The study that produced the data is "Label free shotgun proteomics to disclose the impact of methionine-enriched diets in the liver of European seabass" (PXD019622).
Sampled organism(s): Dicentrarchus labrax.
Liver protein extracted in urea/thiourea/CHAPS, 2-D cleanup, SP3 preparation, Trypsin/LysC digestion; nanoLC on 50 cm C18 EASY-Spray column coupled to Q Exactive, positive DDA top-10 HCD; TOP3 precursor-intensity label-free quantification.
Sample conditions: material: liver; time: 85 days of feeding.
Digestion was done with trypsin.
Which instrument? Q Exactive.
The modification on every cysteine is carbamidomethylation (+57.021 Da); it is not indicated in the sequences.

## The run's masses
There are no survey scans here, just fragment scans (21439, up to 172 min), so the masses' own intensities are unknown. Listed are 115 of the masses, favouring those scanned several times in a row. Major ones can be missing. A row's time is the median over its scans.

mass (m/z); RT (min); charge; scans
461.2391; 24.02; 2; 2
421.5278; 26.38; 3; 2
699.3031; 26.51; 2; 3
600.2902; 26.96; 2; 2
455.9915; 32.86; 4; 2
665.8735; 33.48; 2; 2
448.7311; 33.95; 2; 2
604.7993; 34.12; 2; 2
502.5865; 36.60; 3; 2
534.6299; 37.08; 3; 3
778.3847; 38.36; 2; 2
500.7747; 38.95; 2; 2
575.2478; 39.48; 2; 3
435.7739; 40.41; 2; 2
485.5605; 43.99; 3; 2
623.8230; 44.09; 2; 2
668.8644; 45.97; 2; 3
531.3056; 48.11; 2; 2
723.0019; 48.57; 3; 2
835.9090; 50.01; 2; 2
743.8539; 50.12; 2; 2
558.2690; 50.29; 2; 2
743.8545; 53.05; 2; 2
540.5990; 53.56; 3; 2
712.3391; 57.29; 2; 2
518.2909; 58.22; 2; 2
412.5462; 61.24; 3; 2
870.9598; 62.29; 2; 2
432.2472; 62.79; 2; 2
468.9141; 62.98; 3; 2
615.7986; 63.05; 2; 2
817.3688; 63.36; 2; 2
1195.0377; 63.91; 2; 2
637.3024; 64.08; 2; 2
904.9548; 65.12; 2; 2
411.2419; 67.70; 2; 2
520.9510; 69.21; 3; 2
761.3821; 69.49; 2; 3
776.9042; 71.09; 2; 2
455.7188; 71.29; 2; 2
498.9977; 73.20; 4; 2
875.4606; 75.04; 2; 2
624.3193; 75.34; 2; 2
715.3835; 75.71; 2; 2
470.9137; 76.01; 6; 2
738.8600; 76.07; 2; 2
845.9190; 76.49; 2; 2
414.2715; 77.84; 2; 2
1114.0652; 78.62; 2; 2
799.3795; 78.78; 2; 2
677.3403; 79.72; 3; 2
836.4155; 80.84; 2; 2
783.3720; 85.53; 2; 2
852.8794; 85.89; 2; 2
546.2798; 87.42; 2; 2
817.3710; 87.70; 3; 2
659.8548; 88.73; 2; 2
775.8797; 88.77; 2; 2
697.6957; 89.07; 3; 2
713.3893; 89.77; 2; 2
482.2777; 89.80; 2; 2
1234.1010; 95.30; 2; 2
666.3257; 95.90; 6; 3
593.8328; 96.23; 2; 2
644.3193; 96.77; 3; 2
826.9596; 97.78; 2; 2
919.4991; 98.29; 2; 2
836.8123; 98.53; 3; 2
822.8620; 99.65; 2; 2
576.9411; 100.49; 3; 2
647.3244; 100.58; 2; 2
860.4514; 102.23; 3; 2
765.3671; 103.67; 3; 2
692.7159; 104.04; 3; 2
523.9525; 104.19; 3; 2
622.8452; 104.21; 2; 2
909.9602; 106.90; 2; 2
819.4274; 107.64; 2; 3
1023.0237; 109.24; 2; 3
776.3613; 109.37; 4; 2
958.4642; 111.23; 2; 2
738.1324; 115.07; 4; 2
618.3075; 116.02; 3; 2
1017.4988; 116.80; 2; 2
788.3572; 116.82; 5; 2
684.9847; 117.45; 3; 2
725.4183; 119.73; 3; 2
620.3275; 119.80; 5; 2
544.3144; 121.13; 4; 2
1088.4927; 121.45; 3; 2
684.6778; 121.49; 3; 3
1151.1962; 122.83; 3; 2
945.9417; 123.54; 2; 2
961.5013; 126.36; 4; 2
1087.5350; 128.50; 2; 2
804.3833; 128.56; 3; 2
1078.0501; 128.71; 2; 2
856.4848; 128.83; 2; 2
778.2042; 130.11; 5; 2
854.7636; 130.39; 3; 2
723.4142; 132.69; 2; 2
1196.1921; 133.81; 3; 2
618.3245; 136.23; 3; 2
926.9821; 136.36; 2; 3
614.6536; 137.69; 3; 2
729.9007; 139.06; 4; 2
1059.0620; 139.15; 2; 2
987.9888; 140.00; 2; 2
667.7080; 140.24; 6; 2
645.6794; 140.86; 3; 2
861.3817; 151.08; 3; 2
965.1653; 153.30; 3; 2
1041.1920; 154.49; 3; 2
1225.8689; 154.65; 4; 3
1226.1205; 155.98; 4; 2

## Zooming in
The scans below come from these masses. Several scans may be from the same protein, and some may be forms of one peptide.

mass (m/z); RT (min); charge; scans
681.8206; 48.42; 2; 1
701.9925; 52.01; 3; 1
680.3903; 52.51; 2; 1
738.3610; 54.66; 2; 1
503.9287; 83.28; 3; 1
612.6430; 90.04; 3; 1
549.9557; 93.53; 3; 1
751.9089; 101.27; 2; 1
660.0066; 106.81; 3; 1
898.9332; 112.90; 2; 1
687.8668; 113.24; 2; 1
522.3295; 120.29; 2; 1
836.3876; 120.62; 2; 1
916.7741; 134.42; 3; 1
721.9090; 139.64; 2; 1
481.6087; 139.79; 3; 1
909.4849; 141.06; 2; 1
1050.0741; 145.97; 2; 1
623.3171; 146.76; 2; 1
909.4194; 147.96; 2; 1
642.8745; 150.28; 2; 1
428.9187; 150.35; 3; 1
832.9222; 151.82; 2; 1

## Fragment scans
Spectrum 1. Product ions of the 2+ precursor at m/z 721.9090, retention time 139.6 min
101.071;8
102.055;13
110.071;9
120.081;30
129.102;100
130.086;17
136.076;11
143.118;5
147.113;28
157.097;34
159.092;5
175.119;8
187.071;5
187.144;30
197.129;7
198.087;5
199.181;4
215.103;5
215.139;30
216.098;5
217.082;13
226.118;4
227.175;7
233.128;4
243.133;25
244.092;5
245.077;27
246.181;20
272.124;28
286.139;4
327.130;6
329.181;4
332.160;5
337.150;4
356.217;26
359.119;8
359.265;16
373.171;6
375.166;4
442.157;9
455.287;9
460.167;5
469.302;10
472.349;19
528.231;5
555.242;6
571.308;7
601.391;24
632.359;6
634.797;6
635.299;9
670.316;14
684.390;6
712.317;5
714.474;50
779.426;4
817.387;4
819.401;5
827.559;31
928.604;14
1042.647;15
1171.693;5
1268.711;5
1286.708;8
Fragment annotation:
- 147.113: y1 +K
- 246.181: y2 +V
- 359.265: y3 +L
- 472.349: y4 +I
- 601.391: y5 +E
- 714.474: y6 +I
- 827.559: y7 +I
- 928.604: y8 +T
- 1042.647: y9 +N
- 1171.693: y10 +E
- 1286.708: y11 +D
- 157.097: b2 +GV
- 272.124: b3 +D
- 130.086: y1-NH3
- 1268.711: y11-H2O
- 684.390: y12-H2O 2+
- 712.317: b7-NH3
- 129.102: a2
- 187.144: int. TI-CO
- 197.129: int. TI-H2O
- 198.087: int. NT-H2O
- 199.181: int. II-CO
- 215.103: int. VD
- 215.139: int. TI
- 216.098: int. NT
- 217.082: int. DE-CO
- 227.175: int. II
- 243.133: int. IE
- 244.092: int. EN
- 245.077: int. DE
- 329.181: int. NTI
- 356.217: int. IIE
- 359.119: int. DEN
- 455.287: int. EILV
- 460.167: int. DENT
- 469.302: int. IIEI
- 102.055: E immonium
Leading candidate: GVDENTIIEILVK [0.99]
From: Annexin (anxa1a, A0A8P4KE11)

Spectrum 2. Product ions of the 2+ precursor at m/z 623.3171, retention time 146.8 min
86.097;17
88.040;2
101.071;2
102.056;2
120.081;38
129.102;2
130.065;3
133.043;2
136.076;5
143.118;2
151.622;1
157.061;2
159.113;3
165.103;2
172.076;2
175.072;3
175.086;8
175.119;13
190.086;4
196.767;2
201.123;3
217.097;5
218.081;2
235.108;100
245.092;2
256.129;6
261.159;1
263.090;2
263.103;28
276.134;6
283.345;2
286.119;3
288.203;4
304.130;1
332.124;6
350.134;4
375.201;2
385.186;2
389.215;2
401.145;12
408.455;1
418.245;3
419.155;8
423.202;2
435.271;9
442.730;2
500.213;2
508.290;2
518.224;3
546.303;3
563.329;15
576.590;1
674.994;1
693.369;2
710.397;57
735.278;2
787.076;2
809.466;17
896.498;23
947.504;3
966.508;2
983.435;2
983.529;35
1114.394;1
Fragment annotation:
- 175.119: y1 +R
- 288.203: y2 +L
- 435.271: y3 +F
- 563.329: y4 +Q
- 710.397: y5 +F
- 809.466: y6 +V
- 896.498: y7 +S
- 983.529: y8 +S
- 263.103: b2 +DF
- 350.134: b3 +S
- 418.245: y3-NH3
- 546.303: y4-NH3
- 693.369: y5-NH3
- 966.508: y8-NH3
- 245.092: b2-H2O
- 332.124: b3-H2O
- 419.155: b4-H2O
- 518.224: b5-H2O
- 88.040: a1
- 235.108: a2
- 157.061: int. SS-H2O
- 175.072: int. SS
- 261.159: int. FL
- 276.134: int. FQ
- 375.201: int. VFQ
- 389.215: int. QFL
- 423.202: int. FQF
- 86.097: L/I immonium
- 101.071: Q immonium
- 120.081: F immonium
Leading candidate: DFSSVFQFLR [0.99]
From: 3-hydroxyisobutyrate dehydrogenase (hibadhb, A0A8C4NN06)

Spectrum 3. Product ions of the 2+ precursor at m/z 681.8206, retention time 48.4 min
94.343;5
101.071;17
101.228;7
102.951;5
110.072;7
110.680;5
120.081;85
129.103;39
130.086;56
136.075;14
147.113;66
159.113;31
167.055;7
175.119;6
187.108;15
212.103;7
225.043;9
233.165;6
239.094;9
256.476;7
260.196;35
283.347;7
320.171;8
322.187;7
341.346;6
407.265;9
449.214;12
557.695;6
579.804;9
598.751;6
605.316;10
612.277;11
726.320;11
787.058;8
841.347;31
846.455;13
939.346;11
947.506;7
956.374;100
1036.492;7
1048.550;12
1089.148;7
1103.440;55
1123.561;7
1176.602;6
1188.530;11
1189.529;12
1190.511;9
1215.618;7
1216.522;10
Fragment annotation:
- 147.113: y1 +K
- 260.196: y2 +I
- 407.265: y3 +F
- 320.171: b2 +RY
- 449.214: b3 +E
- 612.277: b4 +Y
- 726.320: b5 +N
- 841.347: b6 +D
- 956.374: b7 +D
- 1103.440: b8 +F
- 1216.522: b9 +I
- 129.103: y1-H2O
- 130.086: y1-NH3
- 939.346: b7-NH3
- 1188.530: a9
- 120.081: F immonium
- 136.075: Y immonium
- 1189.529: a9 iso1
Leading candidate: RYEYNDDFIK [0.99]
From: Cytochrome P450 2F2-like (LOC127353444, A0A8P4G8B7)

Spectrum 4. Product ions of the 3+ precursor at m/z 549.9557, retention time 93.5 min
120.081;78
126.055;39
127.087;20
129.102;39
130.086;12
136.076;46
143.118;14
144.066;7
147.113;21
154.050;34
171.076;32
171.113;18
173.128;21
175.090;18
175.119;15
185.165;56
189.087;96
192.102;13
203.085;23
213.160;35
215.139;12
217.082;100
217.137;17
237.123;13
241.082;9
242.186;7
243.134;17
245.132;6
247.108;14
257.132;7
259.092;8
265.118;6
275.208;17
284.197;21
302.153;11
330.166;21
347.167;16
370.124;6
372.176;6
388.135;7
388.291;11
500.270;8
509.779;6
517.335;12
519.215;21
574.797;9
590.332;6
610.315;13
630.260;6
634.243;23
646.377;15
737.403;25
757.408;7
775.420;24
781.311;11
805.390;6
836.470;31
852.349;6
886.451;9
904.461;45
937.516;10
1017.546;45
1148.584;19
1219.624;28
Fragment annotation:
- 147.113: y1 +K
- 275.208: y2 +K
- 388.291: y3 +L
- 517.335: y4 +E
- 646.377: y5 +E
- 775.420: y6 +E
- 904.461: y7 +E
- 1017.546: y8 +L
- 1148.584: y9 +M
- 574.797: y9 2+
- 1219.624: y10 +A
- 610.315: y10 2+
- 217.082: b2 +SE
- 330.166: b3 +L
- 500.270: b5 +VA
- 129.102: y1-H2O
- 130.086: y1-NH3
- 757.408: y6-H2O
- 886.451: y7-H2O
- 189.087: a2
- 284.197: int. LVA
- 302.153: int. VAM
- 370.124: int. EEE-H2O
- 372.176: int. LEE
- 388.135: int. EEE
Leading candidate: SELVAMLEEEELKK [0.99]
From: ADP-ribosylation factor-like protein 1 (A0A8P4GPJ9)

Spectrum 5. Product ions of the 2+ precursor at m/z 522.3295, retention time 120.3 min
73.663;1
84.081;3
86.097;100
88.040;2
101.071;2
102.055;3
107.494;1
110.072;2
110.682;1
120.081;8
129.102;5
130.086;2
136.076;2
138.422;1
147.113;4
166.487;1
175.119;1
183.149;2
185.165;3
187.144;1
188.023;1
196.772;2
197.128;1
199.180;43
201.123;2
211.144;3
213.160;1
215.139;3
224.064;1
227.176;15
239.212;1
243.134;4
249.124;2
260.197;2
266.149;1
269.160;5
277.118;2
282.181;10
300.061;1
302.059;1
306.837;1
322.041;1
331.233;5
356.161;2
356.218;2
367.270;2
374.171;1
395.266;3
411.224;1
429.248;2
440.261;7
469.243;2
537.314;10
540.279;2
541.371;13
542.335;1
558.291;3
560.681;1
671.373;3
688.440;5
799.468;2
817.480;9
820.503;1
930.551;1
Fragment annotation:
- 147.113: y1 +K
- 260.197: y2 +L
- 331.233: y3 +A
- 541.371: y5 +PL
- 688.440: y6 +F
- 817.480: y7 +E
- 227.176: b2 +LL
- 356.218: b3 +E
- 129.102: y1-H2O
- 130.086: y1-NH3
- 799.468: y7-H2O
- 199.180: a2
- 183.149: int. PL-CO
- 211.144: int. PL
- 215.139: int. LE-CO
- 243.134: int. LE
- 249.124: int. EF-CO
- 277.118: int. EF
- 282.181: int. PLA
- 356.161: int. EFP-H2O
- 374.171: int. EFP
- 395.266: int. PLAL
- 429.248: int. FPLA
- 84.081: K-NH3 immonium
- 86.097: L/I immonium
- 102.055: E immonium
- 120.081: F immonium
Leading candidate: LLEFPLALK [0.99]
From: Stress-induced-phosphoprotein 1 (stip1, A0A8C4I188)

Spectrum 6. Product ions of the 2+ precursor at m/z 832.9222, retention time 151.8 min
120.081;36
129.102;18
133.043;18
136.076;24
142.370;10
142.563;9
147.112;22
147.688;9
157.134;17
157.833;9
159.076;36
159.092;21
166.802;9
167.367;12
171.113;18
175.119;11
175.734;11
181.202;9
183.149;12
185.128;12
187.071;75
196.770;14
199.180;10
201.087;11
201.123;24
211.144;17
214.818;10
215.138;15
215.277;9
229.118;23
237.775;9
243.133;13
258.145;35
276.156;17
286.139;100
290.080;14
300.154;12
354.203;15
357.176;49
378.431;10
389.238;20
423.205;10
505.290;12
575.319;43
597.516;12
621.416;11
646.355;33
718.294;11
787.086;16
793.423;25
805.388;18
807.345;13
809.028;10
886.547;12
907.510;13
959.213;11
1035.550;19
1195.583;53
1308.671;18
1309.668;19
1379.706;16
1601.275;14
Fragment annotation:
- 147.112: y1 +K
- 276.156: y2 +E
- 389.238: y3 +L
- 575.319: y4 +W
- 646.355: y5 +A
- 793.423: y6 +F
- 1035.550: y8 +EL
- 1195.583: y9 +C
- 1308.671: y10 +L
- 1379.706: y11 +A
- 187.071: b2 +DA
- 286.139: b3 +V
- 357.176: b4 +A
- 129.102: y1-H2O
- 159.076: a2
- 258.145: a3
- 157.134: int. AL-CO
- 171.113: int. AV
- 185.128: int. AL
- 215.138: int. EL-CO
- 243.133: int. EL
- 290.080: int. CE
- 120.081: F immonium
- 133.043: C(cam) immonium
- 159.092: W immonium
- 1309.668: y10 iso1
Leading candidate: DAVALCELFAWLEK [0.99]
From: Xaa-Pro aminopeptidase 1 (xpnpep1, A0A8C4GF36)

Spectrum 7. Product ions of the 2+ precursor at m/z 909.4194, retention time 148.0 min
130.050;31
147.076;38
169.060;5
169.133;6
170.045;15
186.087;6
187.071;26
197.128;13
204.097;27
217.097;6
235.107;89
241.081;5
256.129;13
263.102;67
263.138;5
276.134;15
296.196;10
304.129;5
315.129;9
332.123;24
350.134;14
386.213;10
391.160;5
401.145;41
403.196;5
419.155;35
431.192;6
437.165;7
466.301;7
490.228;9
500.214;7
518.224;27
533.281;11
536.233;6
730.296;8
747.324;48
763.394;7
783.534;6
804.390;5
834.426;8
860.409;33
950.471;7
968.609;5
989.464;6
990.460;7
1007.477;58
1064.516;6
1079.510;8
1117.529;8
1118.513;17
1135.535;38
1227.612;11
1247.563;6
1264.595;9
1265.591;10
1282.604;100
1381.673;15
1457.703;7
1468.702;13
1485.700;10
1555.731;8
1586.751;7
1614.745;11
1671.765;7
Compared with scan 2, this peptide measures about 572.20 Da heavier. Shared peaks include scan 2's b2 and b3. Moved by the same mass: that scan's y1 to 747.324 (y6 here), y2 to 860.409 (y7 here), y3 to 1007.477 (y8 here), y4 to 1135.535 (y9 here), y5 to 1282.604 (y10 here).
Fragment annotation:
- 147.076: y1 +Q
- 204.097: y2 +G
- 747.324: y6
- 860.409: y7 +L
- 1007.477: y8 +F
- 1135.535: y9 +Q
- 1282.604: y10 +F
- 1381.673: y11 +V
- 1468.702: y12 +S
- 1555.731: y13 +S
- 263.102: b2 +DF
- 350.134: b3 +S
- 437.165: b4 +S
- 536.233: b5 +V
- 1227.612: b10
- 1485.700: b12 +EE
- 1614.745: b13 +E
- 1671.765: b14 +G
- 130.050: y1-NH3
- 186.087: y2-H2O
- 187.071: y2-NH3
- 315.129: y3-H2O
- 730.296: y6-NH3
- 989.464: y8-H2O
- 1117.529: y9-H2O
- 1118.513: y9-NH3
- 1264.595: y10-H2O
- 332.123: b3-H2O
- 419.155: b4-H2O
- 518.224: b5-H2O
- 235.107: a2
- 1457.703: a12
- 1586.751: a13
- 276.134: int. FQ
- 1265.591: y10-H2O iso1
Leading candidate: DFSSVFQFLREEEGQ [0.99]
From: 3-hydroxyisobutyrate dehydrogenase (hibadhb, A0A8C4NN06)

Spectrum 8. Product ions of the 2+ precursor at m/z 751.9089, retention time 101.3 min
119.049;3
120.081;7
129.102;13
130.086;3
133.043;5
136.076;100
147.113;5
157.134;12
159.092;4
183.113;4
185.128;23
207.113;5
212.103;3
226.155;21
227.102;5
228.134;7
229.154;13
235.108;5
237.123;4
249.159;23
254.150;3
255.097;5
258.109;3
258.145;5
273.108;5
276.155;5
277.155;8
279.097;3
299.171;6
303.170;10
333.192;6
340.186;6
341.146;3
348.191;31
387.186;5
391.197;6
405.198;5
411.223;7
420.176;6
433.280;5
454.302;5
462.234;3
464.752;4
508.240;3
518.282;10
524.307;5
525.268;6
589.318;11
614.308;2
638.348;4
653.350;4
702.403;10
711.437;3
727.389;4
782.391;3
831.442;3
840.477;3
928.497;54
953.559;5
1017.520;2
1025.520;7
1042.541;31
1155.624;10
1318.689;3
Fragment annotation:
- 147.113: y1 +K
- 276.155: y2 +E
- 405.198: y3 +E
- 518.282: y4 +L
- 589.318: y5 +A
- 702.403: y6 +L
- 831.442: y7 +E
- 928.497: y8 +P
- 464.752: y8 2+
- 1042.541: y9 +N
- 1155.624: y10 +I
- 1318.689: y11 +Y
- 185.128: b2 +LA
- 348.191: b3 +Y
- 129.102: y1-H2O
- 130.086: y1-NH3
- 258.145: y2-H2O
- 387.186: y3-H2O
- 1025.520: y9-NH3
- 157.134: a2
- 207.113: int. AY-CO
- 212.103: int. NP
- 227.102: int. PE
- 228.134: int. IN
- 235.108: int. AY
- 249.159: int. YI-CO
- 277.155: int. YI
- 340.186: int. PEL
- 341.146: int. NPE
- 391.197: int. YIN
- 411.223: int. PELA
- 462.234: int. AYIN
- 524.307: int. PELAL
- 653.350: int. PELALE
- 136.076: Y immonium
Leading candidate: LAYINPELALEEK [0.99]
From: Stress-induced-phosphoprotein 1 (stip1, A0A8C4I188)

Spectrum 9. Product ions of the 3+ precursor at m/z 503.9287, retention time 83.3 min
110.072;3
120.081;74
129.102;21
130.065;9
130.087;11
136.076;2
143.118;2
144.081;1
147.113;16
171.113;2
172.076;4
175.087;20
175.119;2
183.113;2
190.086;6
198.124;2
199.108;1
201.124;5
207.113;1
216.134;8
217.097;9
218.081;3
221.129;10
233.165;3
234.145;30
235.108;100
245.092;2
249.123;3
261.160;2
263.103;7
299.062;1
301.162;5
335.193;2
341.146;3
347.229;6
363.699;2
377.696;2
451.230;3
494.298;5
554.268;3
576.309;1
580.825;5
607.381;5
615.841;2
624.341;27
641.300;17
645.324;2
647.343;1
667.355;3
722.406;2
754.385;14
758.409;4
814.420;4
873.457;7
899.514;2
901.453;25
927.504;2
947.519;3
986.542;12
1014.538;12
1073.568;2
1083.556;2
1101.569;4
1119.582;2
Fragment annotation:
- 147.113: y1 +K
- 234.145: y2 +S
- 347.229: y3 +I
- 494.298: y4 +F
- 607.381: y5 +L
- 722.406: y6 +D
- 947.519: y8 +PQ
- 580.825: y10 2+ +GR
- 624.341: y11 2+ +S
- 263.103: b2 +DF
- 129.102: y1-H2O
- 130.087: y1-NH3
- 216.134: y2-H2O
- 245.092: b2-H2O
- 235.108: a2
- 183.113: int. IS-H2O
- 201.124: int. IS
- 233.165: int. LF-CO
- 261.160: int. LF
- 301.162: int. SGR
- 341.146: int. PQD
- 120.081: F immonium
Leading candidate: DFSGRPQDLFISK [0.99]
From: Cytochrome P450 2F2-like (LOC127353444, A0A8P4G8B7)

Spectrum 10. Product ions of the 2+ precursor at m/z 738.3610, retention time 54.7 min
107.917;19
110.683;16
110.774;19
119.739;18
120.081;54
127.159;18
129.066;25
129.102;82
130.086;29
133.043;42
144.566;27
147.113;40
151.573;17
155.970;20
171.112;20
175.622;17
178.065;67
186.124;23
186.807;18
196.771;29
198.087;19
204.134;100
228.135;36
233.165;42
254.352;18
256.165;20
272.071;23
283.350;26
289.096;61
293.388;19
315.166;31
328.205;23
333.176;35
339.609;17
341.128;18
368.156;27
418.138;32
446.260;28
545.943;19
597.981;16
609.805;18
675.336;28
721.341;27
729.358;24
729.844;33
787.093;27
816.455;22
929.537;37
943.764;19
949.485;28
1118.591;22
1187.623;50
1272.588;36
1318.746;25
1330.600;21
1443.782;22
Fragment annotation:
- 147.113: y1 +K
- 204.134: y2 +G
- 333.176: y3 +E
- 446.260: y4 +L
- 816.455: y7 +DRV
- 929.537: y8 +I
- 1187.623: y10 +EE
- 289.096: b2 +CQ
- 418.138: b3 +E
- 1272.588: b10
- 129.102: y1-H2O
- 130.086: y1-NH3
- 186.124: y2-H2O
- 315.166: y3-H2O
- 272.071: b2-NH3
- 133.043: a1
- 729.358: prec-H2O 2+
- 729.844: prec-NH3 2+
Leading candidate: CQEEIDRVLEGK [0.99]
From: Cytochrome P450 2F2-like (LOC127353444, A0A8P4G8B7)

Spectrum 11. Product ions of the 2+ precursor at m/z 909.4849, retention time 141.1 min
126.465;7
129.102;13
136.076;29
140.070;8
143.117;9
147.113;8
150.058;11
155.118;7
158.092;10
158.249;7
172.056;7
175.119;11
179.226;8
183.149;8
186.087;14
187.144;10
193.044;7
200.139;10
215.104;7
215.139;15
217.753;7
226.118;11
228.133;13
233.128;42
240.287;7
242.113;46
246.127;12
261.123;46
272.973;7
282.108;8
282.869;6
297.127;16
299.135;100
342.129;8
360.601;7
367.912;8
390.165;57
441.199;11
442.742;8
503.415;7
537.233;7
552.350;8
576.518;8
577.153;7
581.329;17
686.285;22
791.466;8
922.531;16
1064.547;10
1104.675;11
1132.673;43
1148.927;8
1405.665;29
Fragment annotation: no assignments
Leading candidate: not identified

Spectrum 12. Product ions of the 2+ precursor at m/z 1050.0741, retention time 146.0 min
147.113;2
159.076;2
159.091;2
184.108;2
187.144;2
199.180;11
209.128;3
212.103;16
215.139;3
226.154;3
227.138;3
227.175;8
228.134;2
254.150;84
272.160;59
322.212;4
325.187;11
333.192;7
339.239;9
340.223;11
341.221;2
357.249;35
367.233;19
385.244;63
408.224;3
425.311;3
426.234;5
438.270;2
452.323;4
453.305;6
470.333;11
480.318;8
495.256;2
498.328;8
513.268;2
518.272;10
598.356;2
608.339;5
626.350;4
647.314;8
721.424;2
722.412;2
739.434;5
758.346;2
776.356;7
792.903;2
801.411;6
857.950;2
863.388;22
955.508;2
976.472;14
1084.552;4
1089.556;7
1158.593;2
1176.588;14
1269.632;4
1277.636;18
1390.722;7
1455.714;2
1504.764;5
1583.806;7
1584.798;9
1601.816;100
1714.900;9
Fragment annotation:
- 147.113: y1 +K
- 333.192: y2 +W
- 518.272: y4 +GQ
- 647.314: y5 +E
- 776.356: y6 +E
- 863.388: y7 +S
- 976.472: y8 +L
- 1089.556: y9 +L
- 1176.588: y10 +S
- 1277.636: y11 +T
- 1390.722: y12 +L
- 1504.764: y13 +N
- 1601.816: y14 +P
- 801.411: y14 2+
- 1714.900: y15 +I
- 857.950: y15 2+
- 159.076: b2 +GT
- 272.160: b3 +L
- 385.244: b4 +I
- 498.328: b5 +I
- 758.346: y6-H2O
- 1583.806: y14-H2O
- 1584.798: y14-NH3
- 792.903: y14-NH3 2+
- 254.150: b3-H2O
- 367.233: b4-H2O
- 480.318: b5-H2O
- 357.249: a4
- 470.333: a5
- 184.108: int. PN-CO
- 187.144: int. TL-CO
- 199.180: int. LI-CO
- 212.103: int. PN
- 215.139: int. TL
- 227.175: int. LI
- 228.134: int. NL
- 325.187: int. IPN
- 426.234: int. PNLT
- 438.270: int. IIPN
- 513.268: int. PNLTS
- 626.350: int. PNLTSL
- 159.091: W immonium
Leading candidate: GTLIIPNLTSLLSEEGQWK [0.99]
From: Cytochrome P450 2F2-like (LOC127353444, A0A8P4G8B7)

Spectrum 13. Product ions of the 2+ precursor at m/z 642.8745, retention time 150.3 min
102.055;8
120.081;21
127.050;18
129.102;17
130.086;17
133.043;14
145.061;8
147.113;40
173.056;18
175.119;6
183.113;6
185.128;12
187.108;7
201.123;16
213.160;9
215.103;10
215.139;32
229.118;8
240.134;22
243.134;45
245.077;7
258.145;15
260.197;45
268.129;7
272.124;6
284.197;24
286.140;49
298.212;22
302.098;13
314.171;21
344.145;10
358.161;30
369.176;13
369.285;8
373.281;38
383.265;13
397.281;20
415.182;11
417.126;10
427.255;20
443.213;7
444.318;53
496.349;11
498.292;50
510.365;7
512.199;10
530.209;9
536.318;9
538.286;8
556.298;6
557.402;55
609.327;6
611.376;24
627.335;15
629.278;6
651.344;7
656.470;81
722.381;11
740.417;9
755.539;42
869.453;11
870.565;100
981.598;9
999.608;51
Fragment annotation:
- 147.113: y1 +K
- 260.197: y2 +L
- 373.281: y3 +L
- 444.318: y4 +A
- 557.402: y5 +L
- 656.470: y6 +V
- 755.539: y7 +V
- 870.565: y8 +D
- 999.608: y9 +E
- 173.056: b2 +GD
- 286.140: b3 +L
- 415.182: b4 +E
- 530.209: b5 +D
- 629.278: b6 +V
- 129.102: y1-H2O
- 130.086: y1-NH3
- 981.598: y9-H2O
- 268.129: b3-H2O
- 512.199: b5-H2O
- 145.061: a2
- 258.145: a3
- 185.128: int. LA
- 187.108: int. DV-CO
- 201.123: int. DL-CO
- 213.160: int. VL
- 215.103: int. DV
- 215.139: int. LE-CO
- 229.118: int. DL
- 243.134: int. LE
- 245.077: int. ED
- 284.197: int. VLA
- 298.212: int. LAL
- 314.171: int. DVV
- 344.145: int. EDV
- 358.161: int. DLE
- 383.265: int. VVLA
- 397.281: int. VLAL
- 427.255: int. DVVL
- 443.213: int. EDVV
- 102.055: E immonium
Leading candidate: GDLEDVVLALLK [0.99]
From: Annexin (anxa1a, A0A8P4KE11)

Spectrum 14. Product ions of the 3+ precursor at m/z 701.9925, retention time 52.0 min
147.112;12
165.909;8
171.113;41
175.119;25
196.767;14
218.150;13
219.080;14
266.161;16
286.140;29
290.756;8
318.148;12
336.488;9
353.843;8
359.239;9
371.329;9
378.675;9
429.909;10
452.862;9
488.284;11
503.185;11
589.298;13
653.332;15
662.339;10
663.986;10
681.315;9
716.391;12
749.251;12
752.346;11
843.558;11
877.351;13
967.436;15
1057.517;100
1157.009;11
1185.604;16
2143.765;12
Fragment annotation:
- 175.119: y1 +R
- 359.239: y3 +LA
- 488.284: y4 +E
- 716.391: y6 +EV
- 1057.517: y9 +PED
- 1185.604: y10 +K
- 967.436: y16 2+
- 171.113: b2 +AV
- 286.140: b3 +D
- 653.332: y11-NH3 2+
- 219.080: int. MS
- 266.161: int. HK
- 503.185: int. SYDH
Leading candidate: AVDMSYDHKPEDEVELAR [0.90]
From: Protein phosphatase 1G (ppm1g, A0A8C4E8W5)

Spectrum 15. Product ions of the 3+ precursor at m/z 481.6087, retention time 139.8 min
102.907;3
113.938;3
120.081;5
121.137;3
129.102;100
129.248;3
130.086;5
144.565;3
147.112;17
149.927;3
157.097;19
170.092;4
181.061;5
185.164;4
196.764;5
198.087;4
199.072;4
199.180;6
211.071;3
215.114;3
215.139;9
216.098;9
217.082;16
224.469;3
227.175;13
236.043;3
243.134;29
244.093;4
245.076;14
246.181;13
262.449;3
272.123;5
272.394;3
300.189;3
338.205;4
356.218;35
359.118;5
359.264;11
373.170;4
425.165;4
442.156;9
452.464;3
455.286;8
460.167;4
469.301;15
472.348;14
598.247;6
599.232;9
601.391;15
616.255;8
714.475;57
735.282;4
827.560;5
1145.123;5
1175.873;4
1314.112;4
Same neutral mass as scan 1, at another charge and at about the same time. Shared peaks include scan 1's b3, y1, y2, y3, y4, y5, y6 and y7.
Fragment annotation:
- 147.112: y1 +K
- 246.181: y2 +V
- 359.264: y3 +L
- 472.348: y4 +I
- 601.391: y5 +E
- 714.475: y6 +I
- 827.560: y7 +I
- 157.097: b2 +GV
- 272.123: b3 +D
- 616.255: b6 +ENT
- 130.086: y1-NH3
- 598.247: b6-H2O
- 599.232: b6-NH3
- 129.102: a2
- 198.087: int. NT-H2O
- 199.180: int. II-CO
- 215.139: int. TI
- 216.098: int. NT
- 217.082: int. DE-CO
- 227.175: int. II
- 243.134: int. IE
- 244.093: int. EN
- 245.076: int. DE
- 338.205: int. IIE-H2O
- 356.218: int. IIE
- 359.118: int. DEN
- 455.286: int. EILV
- 460.167: int. DENT
- 469.301: int. IIEI
Leading candidate: GVDENTIIEILVK [0.99]
From: Annexin (anxa1a, A0A8P4KE11)

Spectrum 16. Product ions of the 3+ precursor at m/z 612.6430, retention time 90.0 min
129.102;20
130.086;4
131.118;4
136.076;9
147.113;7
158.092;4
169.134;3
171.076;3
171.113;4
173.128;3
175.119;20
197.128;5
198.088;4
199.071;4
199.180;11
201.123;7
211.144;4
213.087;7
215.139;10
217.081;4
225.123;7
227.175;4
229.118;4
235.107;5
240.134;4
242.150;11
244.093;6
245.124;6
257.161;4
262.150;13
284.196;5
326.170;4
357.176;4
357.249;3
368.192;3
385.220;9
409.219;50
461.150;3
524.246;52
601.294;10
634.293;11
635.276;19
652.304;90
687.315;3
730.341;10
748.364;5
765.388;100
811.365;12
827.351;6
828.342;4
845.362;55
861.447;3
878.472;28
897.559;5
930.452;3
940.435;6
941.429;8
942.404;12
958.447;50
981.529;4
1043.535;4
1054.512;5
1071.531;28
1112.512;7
Fragment annotation:
- 175.119: y1 +R
- 262.150: y2 +S
- 409.219: y3 +F
- 524.246: y4 +D
- 652.304: y5 +Q
- 765.388: y6 +L
- 878.472: y7 +L
- 257.161: b2 +KQ
- 385.220: b3 +Q
- 601.294: b5 +SE
- 730.341: b6 +E
- 845.362: b7 +D
- 958.447: b8 +L
- 1071.531: b9 +L
- 158.092: y1-NH3
- 245.124: y2-NH3
- 634.293: y5-H2O
- 635.276: y5-NH3
- 748.364: y6-NH3
- 861.447: y7-NH3
- 240.134: b2-NH3
- 368.192: b3-NH3
- 827.351: b7-H2O
- 828.342: b7-NH3
- 940.435: b8-H2O
- 1054.512: b9-NH3
- 930.452: a8
- 1043.535: a9
- 199.071: int. SE-H2O
- 199.180: int. LL-CO
- 201.123: int. DL-CO
- 217.081: int. SE
- 227.175: int. LL
- 229.118: int. DL
- 235.107: int. FS
- 242.150: int. LQ
- 244.093: int. QD
- 357.176: int. LQD
- 461.150: int. SEED
Leading candidate: KQQSEEDLLLQDFSR [0.99]
From: Translocon-associated protein subunit gamma (ssr3, A0A8P4KH54)

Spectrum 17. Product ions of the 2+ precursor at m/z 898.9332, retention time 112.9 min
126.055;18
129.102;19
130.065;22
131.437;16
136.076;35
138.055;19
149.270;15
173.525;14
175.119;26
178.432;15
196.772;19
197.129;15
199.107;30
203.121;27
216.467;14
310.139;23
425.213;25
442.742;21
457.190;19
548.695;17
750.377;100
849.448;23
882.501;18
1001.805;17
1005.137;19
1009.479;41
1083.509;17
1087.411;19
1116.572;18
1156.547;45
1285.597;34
Fragment annotation:
- 175.119: y1 +R
- 425.213: y3 +SY
- 750.377: y6 +PLD
- 849.448: y7 +V
- 1009.479: y8 +C
- 1156.547: y9 +F
- 1285.597: y10 +E
- 197.129: int. VP
- 199.107: int. PT
- 457.190: int. PTEE
- 136.076: Y immonium
Leading candidate: ALPTEEFCVPLDSYR [0.99]
From: Vacuolar protein sorting 13 homolog A (vps13a, A0A8P4KI59)

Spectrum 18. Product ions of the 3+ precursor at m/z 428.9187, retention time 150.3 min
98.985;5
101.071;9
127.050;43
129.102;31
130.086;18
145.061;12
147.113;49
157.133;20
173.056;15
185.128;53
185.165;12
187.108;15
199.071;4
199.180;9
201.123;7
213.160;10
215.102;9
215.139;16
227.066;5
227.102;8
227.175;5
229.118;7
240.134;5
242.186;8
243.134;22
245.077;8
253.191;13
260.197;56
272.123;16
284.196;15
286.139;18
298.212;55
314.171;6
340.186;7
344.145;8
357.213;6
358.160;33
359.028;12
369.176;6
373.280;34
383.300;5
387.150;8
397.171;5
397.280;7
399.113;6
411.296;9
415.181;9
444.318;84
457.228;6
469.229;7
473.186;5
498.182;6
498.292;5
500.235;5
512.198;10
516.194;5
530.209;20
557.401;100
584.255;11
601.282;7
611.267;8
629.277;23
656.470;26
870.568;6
The same neutral mass as scan 13, in a different charge state and at about the same time. Recurring here: that scan's b6, y1, y2, y3, y4, y5, y6 and y8.
Fragment annotation:
- 147.113: y1 +K
- 260.197: y2 +L
- 373.280: y3 +L
- 444.318: y4 +A
- 557.401: y5 +L
- 656.470: y6 +V
- 870.568: y8 +DV
- 173.056: b2 +GD
- 286.139: b3 +L
- 415.181: b4 +E
- 530.209: b5 +D
- 629.277: b6 +V
- 129.102: y1-H2O
- 130.086: y1-NH3
- 242.186: y2-H2O
- 397.171: b4-H2O
- 512.198: b5-H2O
- 611.267: b6-H2O
- 145.061: a2
- 601.282: a6
- 157.133: int. LA-CO
- 185.128: int. LA
- 185.165: int. VL-CO
- 187.108: int. DV-CO
- 199.180: int. LL-CO
- 201.123: int. DL-CO
- 213.160: int. VL
- 215.102: int. DV
- 215.139: int. LE-CO
- 227.066: int. ED-H2O
- 227.175: int. LL
- 229.118: int. DL
- 243.134: int. LE
- 245.077: int. ED
- 284.196: int. VLA
- 298.212: int. LAL
- 314.171: int. DVV
- 344.145: int. EDV
- 358.160: int. DLE
- 397.280: int. VLAL
- 411.296: int. LALL
- 457.228: int. LEDV
- 473.186: int. DLED
Leading candidate: GDLEDVVLALLK [0.99]
From: Annexin (anxa1a, A0A8P4KE11)

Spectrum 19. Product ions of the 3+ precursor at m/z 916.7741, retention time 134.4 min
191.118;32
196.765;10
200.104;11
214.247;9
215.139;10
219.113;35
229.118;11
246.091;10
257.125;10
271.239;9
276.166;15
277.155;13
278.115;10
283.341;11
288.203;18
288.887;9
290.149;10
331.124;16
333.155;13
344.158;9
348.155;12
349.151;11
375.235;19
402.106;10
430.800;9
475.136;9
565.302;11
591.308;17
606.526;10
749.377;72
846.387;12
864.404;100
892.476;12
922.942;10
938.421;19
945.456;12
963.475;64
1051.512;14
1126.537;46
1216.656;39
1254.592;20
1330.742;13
Fragment annotation:
- 276.166: y2 +TR
- 375.235: y3 +V
- 591.308: y5 +TD
- 749.377: y7 +GT
- 864.404: y8 +D
- 963.475: y9 +V
- 1126.537: y10 +Y
- 1254.592: y11 +Q
- 215.139: b2 +TL
- 938.421: b8
- 1051.512: b9 +L
- 846.387: y8-H2O
- 945.456: y9-H2O
- 200.104: int. AQ
- 229.118: int. EV
- 246.091: int. MN
- 257.125: int. GAQ
- 277.155: int. YL
- 331.124: int. DSGA
- 344.158: int. SGAQ
Leading candidate: TLSMNEVYLIDSGAQYVDGTTDVTR [0.90]
From: Xaa-Pro aminopeptidase 1 (xpnpep1, A0A8C4GF36)

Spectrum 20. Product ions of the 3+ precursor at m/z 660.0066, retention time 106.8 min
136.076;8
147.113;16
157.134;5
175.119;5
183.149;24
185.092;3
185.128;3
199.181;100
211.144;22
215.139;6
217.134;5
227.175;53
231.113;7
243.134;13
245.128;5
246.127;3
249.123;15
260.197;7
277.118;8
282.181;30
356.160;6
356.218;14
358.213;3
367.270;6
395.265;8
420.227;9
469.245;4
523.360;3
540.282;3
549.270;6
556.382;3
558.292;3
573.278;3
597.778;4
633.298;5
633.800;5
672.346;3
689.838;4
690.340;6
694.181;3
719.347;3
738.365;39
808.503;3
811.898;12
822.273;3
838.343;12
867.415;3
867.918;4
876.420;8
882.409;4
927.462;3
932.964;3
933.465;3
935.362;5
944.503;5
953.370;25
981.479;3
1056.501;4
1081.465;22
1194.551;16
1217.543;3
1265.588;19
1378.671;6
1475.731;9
Against scan 5, this peptide measures about 934.35 Da heavier. The peaks in common include scan 5's b2, b3, y1 and y2. Moved by the same mass: that scan's y3 to 1265.588 (y10 here), y5 to 1475.731 (y12 here).
Fragment annotation:
- 147.113: y1 +K
- 260.197: y2 +I
- 420.227: y3 +C
- 549.270: y4 +E
- 838.343: y6 +CE
- 953.370: y7 +D
- 1081.465: y8 +K
- 1194.551: y9 +L
- 597.778: y9 2+
- 1265.588: y10 +A
- 633.298: y10 2+
- 1378.671: y11 +L
- 689.838: y11 2+
- 1475.731: y12 +P
- 738.365: y12 2+
- 811.898: y13 2+ +F
- 876.420: y14 2+ +E
- 932.964: y15 2+ +L
- 227.175: b2 +LL
- 356.218: b3 +E
- 935.362: y7-H2O
- 867.415: y14-H2O 2+
- 199.181: a2
- 157.134: int. LA-CO
- 183.149: int. PL-CO
- 185.128: int. LA
- 211.144: int. PL
- 215.139: int. LE-CO
- 217.134: int. FP-CO
- 243.134: int. LE
- 245.128: int. FP
- 249.123: int. EF-CO
- 277.118: int. EF
- 282.181: int. PLA
- 358.213: int. FPL
- 395.265: int. PLAL
- 523.360: int. PLALK
- 633.800: y10 2+ iso1
- 690.340: y11 2+ iso1
- 867.918: y14-H2O 2+ iso1
- 933.465: y15 2+ iso1
Leading candidate: LLEFPLALKDCEECIK [0.99]
From: Stress-induced-phosphoprotein 1 (stip1, A0A8C4I188)

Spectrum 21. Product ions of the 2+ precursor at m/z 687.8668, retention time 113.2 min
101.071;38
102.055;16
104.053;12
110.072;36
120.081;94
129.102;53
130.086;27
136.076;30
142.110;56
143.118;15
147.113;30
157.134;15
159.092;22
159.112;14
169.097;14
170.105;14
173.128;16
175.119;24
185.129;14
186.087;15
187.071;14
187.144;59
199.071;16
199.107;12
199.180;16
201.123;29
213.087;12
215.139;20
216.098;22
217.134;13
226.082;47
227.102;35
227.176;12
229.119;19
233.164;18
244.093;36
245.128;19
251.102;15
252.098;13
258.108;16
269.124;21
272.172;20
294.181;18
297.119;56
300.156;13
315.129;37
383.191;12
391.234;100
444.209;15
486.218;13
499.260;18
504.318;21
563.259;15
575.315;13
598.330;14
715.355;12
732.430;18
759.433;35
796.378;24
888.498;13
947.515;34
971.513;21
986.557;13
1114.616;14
Fragment annotation:
- 147.113: y1 +K
- 294.181: y2 +F
- 391.234: y3 +P
- 504.318: y4 +I
- 732.430: y6 +LD
- 947.515: y8 +SQ
- 244.093: b2 +EN
- 315.129: b3 +A
- 129.102: y1-H2O
- 130.086: y1-NH3
- 1114.616: y10-NH3
- 226.082: b2-H2O
- 297.119: b3-H2O
- 102.055: a1
- 216.098: a2
- 444.209: int. SQLD
- 101.071: Q immonium
- 120.081: F immonium
Leading candidate: ENALSQLDIPFK [0.99]
From: Vacuolar protein sorting 13 homolog A (vps13a, A0A8P4KI59)

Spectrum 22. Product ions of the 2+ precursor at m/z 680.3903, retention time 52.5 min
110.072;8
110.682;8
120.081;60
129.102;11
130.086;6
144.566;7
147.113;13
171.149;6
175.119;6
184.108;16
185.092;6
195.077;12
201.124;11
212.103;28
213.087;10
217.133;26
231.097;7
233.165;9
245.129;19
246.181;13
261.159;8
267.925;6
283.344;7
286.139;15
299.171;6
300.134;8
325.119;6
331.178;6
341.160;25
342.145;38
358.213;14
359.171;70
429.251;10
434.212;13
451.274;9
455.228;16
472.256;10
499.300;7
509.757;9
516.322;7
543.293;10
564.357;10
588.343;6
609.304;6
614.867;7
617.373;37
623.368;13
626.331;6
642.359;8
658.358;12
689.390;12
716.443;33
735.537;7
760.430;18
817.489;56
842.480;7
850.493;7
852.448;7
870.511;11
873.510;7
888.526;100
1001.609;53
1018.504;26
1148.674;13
Fragment annotation:
- 147.113: y1 +K
- 516.322: y4 +VNR
- 617.373: y5 +T
- 716.443: y6 +V
- 817.489: y7 +T
- 888.526: y8 +A
- 1001.609: y9 +L
- 1148.674: y10 +F
- 623.368: y11 2+ +P
- 212.103: b2 +NP
- 359.171: b3 +F
- 472.256: b4 +L
- 543.293: b5 +A
- 129.102: y1-H2O
- 130.086: y1-NH3
- 499.300: y4-NH3
- 870.511: y8-H2O
- 195.077: b2-NH3
- 341.160: b3-H2O
- 342.145: b3-NH3
- 455.228: b4-NH3
- 626.331: b6-H2O
- 184.108: a2
- 331.178: a3
- 201.124: int. TV
- 217.133: int. PF-CO
- 233.165: int. FL-CO
- 245.129: int. PF
- 261.159: int. FL
- 358.213: int. PFL
- 429.251: int. PFLA
- 120.081: F immonium
Leading candidate: NPFLATVTVNRK [0.99]
From: NADPH--cytochrome P450 reductase (POR, A0A8C4E776)

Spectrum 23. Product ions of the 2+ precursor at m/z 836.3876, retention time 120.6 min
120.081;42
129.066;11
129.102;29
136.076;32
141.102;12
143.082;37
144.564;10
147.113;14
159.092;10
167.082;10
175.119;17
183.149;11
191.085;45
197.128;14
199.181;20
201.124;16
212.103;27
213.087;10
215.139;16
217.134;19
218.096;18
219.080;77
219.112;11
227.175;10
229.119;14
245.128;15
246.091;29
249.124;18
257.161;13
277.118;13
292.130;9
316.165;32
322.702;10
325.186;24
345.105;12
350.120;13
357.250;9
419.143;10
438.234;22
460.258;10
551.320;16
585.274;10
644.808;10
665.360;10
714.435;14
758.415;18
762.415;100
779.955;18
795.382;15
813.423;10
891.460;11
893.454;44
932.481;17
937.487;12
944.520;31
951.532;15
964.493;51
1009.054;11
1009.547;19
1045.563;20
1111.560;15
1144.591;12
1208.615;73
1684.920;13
Fragment annotation:
- 147.113: y1 +K
- 438.234: y3 +YQ
- 551.320: y4 +L
- 665.360: y5 +N
- 762.415: y6 +P
- 893.454: y7 +M
- 964.493: y8 +A
- 1111.560: y9 +F
- 1208.615: y10 +P
- 219.080: b2 +SM
- 350.120: b3 +M
- 129.102: y1-H2O
- 257.161: y2-H2O
- 191.085: a2
- 212.103: int. NP
- 217.134: int. PF-CO
- 218.096: int. MN-CO
- 219.112: int. FA
- 245.128: int. PF
- 246.091: int. MN
- 292.130: int. YQ
- 316.165: int. PFA
- 325.186: int. PNL
- 120.081: F immonium
- 136.076: Y immonium
Leading candidate: SMMNPFAMPNLYQK [0.99]
From: Stress-induced-phosphoprotein 1 (stip1, A0A8C4I188)

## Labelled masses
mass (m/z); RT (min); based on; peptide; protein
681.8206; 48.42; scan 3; RYEYNDDFIK; Cytochrome P450 2F2-like (A0A8P4G8B7)
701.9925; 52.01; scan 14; AVDMSYDHKPEDEVELAR; ppm1g
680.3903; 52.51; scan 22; NPFLATVTVNRK; POR
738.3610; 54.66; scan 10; CQEEIDRVLEGK; Cytochrome P450 2F2-like (A0A8P4G8B7)
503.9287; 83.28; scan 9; DFSGRPQDLFISK; Cytochrome P450 2F2-like (A0A8P4G8B7)
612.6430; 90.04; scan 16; KQQSEEDLLLQDFSR; ssr3
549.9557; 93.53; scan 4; SELVAMLEEEELKK; ADP-ribosylation factor-like protein 1 (A0A8P4GPJ9)
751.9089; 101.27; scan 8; LAYINPELALEEK; stip1
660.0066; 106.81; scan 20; LLEFPLALKDCEECIK; stip1
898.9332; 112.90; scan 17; ALPTEEFCVPLDSYR; vps13a
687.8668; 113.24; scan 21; ENALSQLDIPFK; vps13a
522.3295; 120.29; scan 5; LLEFPLALK; stip1
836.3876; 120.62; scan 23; SMMNPFAMPNLYQK; stip1
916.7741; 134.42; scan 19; TLSMNEVYLIDSGAQYVDGTTDVTR; xpnpep1
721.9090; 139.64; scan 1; GVDENTIIEILVK; anxa1a
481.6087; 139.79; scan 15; GVDENTIIEILVK; anxa1a
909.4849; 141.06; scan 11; no label; -
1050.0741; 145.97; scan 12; GTLIIPNLTSLLSEEGQWK; Cytochrome P450 2F2-like (A0A8P4G8B7)
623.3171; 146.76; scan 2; DFSSVFQFLR; hibadhb
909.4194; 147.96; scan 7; DFSSVFQFLREEEGQ; hibadhb
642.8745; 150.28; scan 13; GDLEDVVLALLK; anxa1a
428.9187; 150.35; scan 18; GDLEDVVLALLK; anxa1a
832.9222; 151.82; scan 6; DAVALCELFAWLEK; xpnpep1

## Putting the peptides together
- Scans 1, 13, 15 and 18: 2 peptides of Annexin (anxa1a, A0A8P4KE11). These scans cover residues 51-63 and 94-105 of its 337 residues.
- Scans 2 and 7: 2 peptides of 3-hydroxyisobutyrate dehydrogenase (hibadhb, A0A8C4NN06). These scans cover residues 315-329 of its 329 residues.
- Scans 3, 9, 10 and 12: 4 peptides of Cytochrome P450 2F2-like (LOC127353444, A0A8P4G8B7). These scans cover residues 91-103, 185-194, 320-331 and 381-399 of its 489 residues.
- Scans 5, 8, 20 and 23: 4 peptides of Stress-induced-phosphoprotein 1 (stip1, A0A8C4I188). These scans cover residues 147-160, 375-387 and 430-445 of its 566 residues.
- Scans 6 and 19: 2 peptides of Xaa-Pro aminopeptidase 1 (xpnpep1, A0A8C4GF36). These scans cover residues 373-386 and 441-465 of its 656 residues.
- Scans 17 and 21: 2 peptides of Vacuolar protein sorting 13 homolog A (vps13a, A0A8P4KI59). These scans cover residues 45-56 and 2070-2084 of its 3185 residues.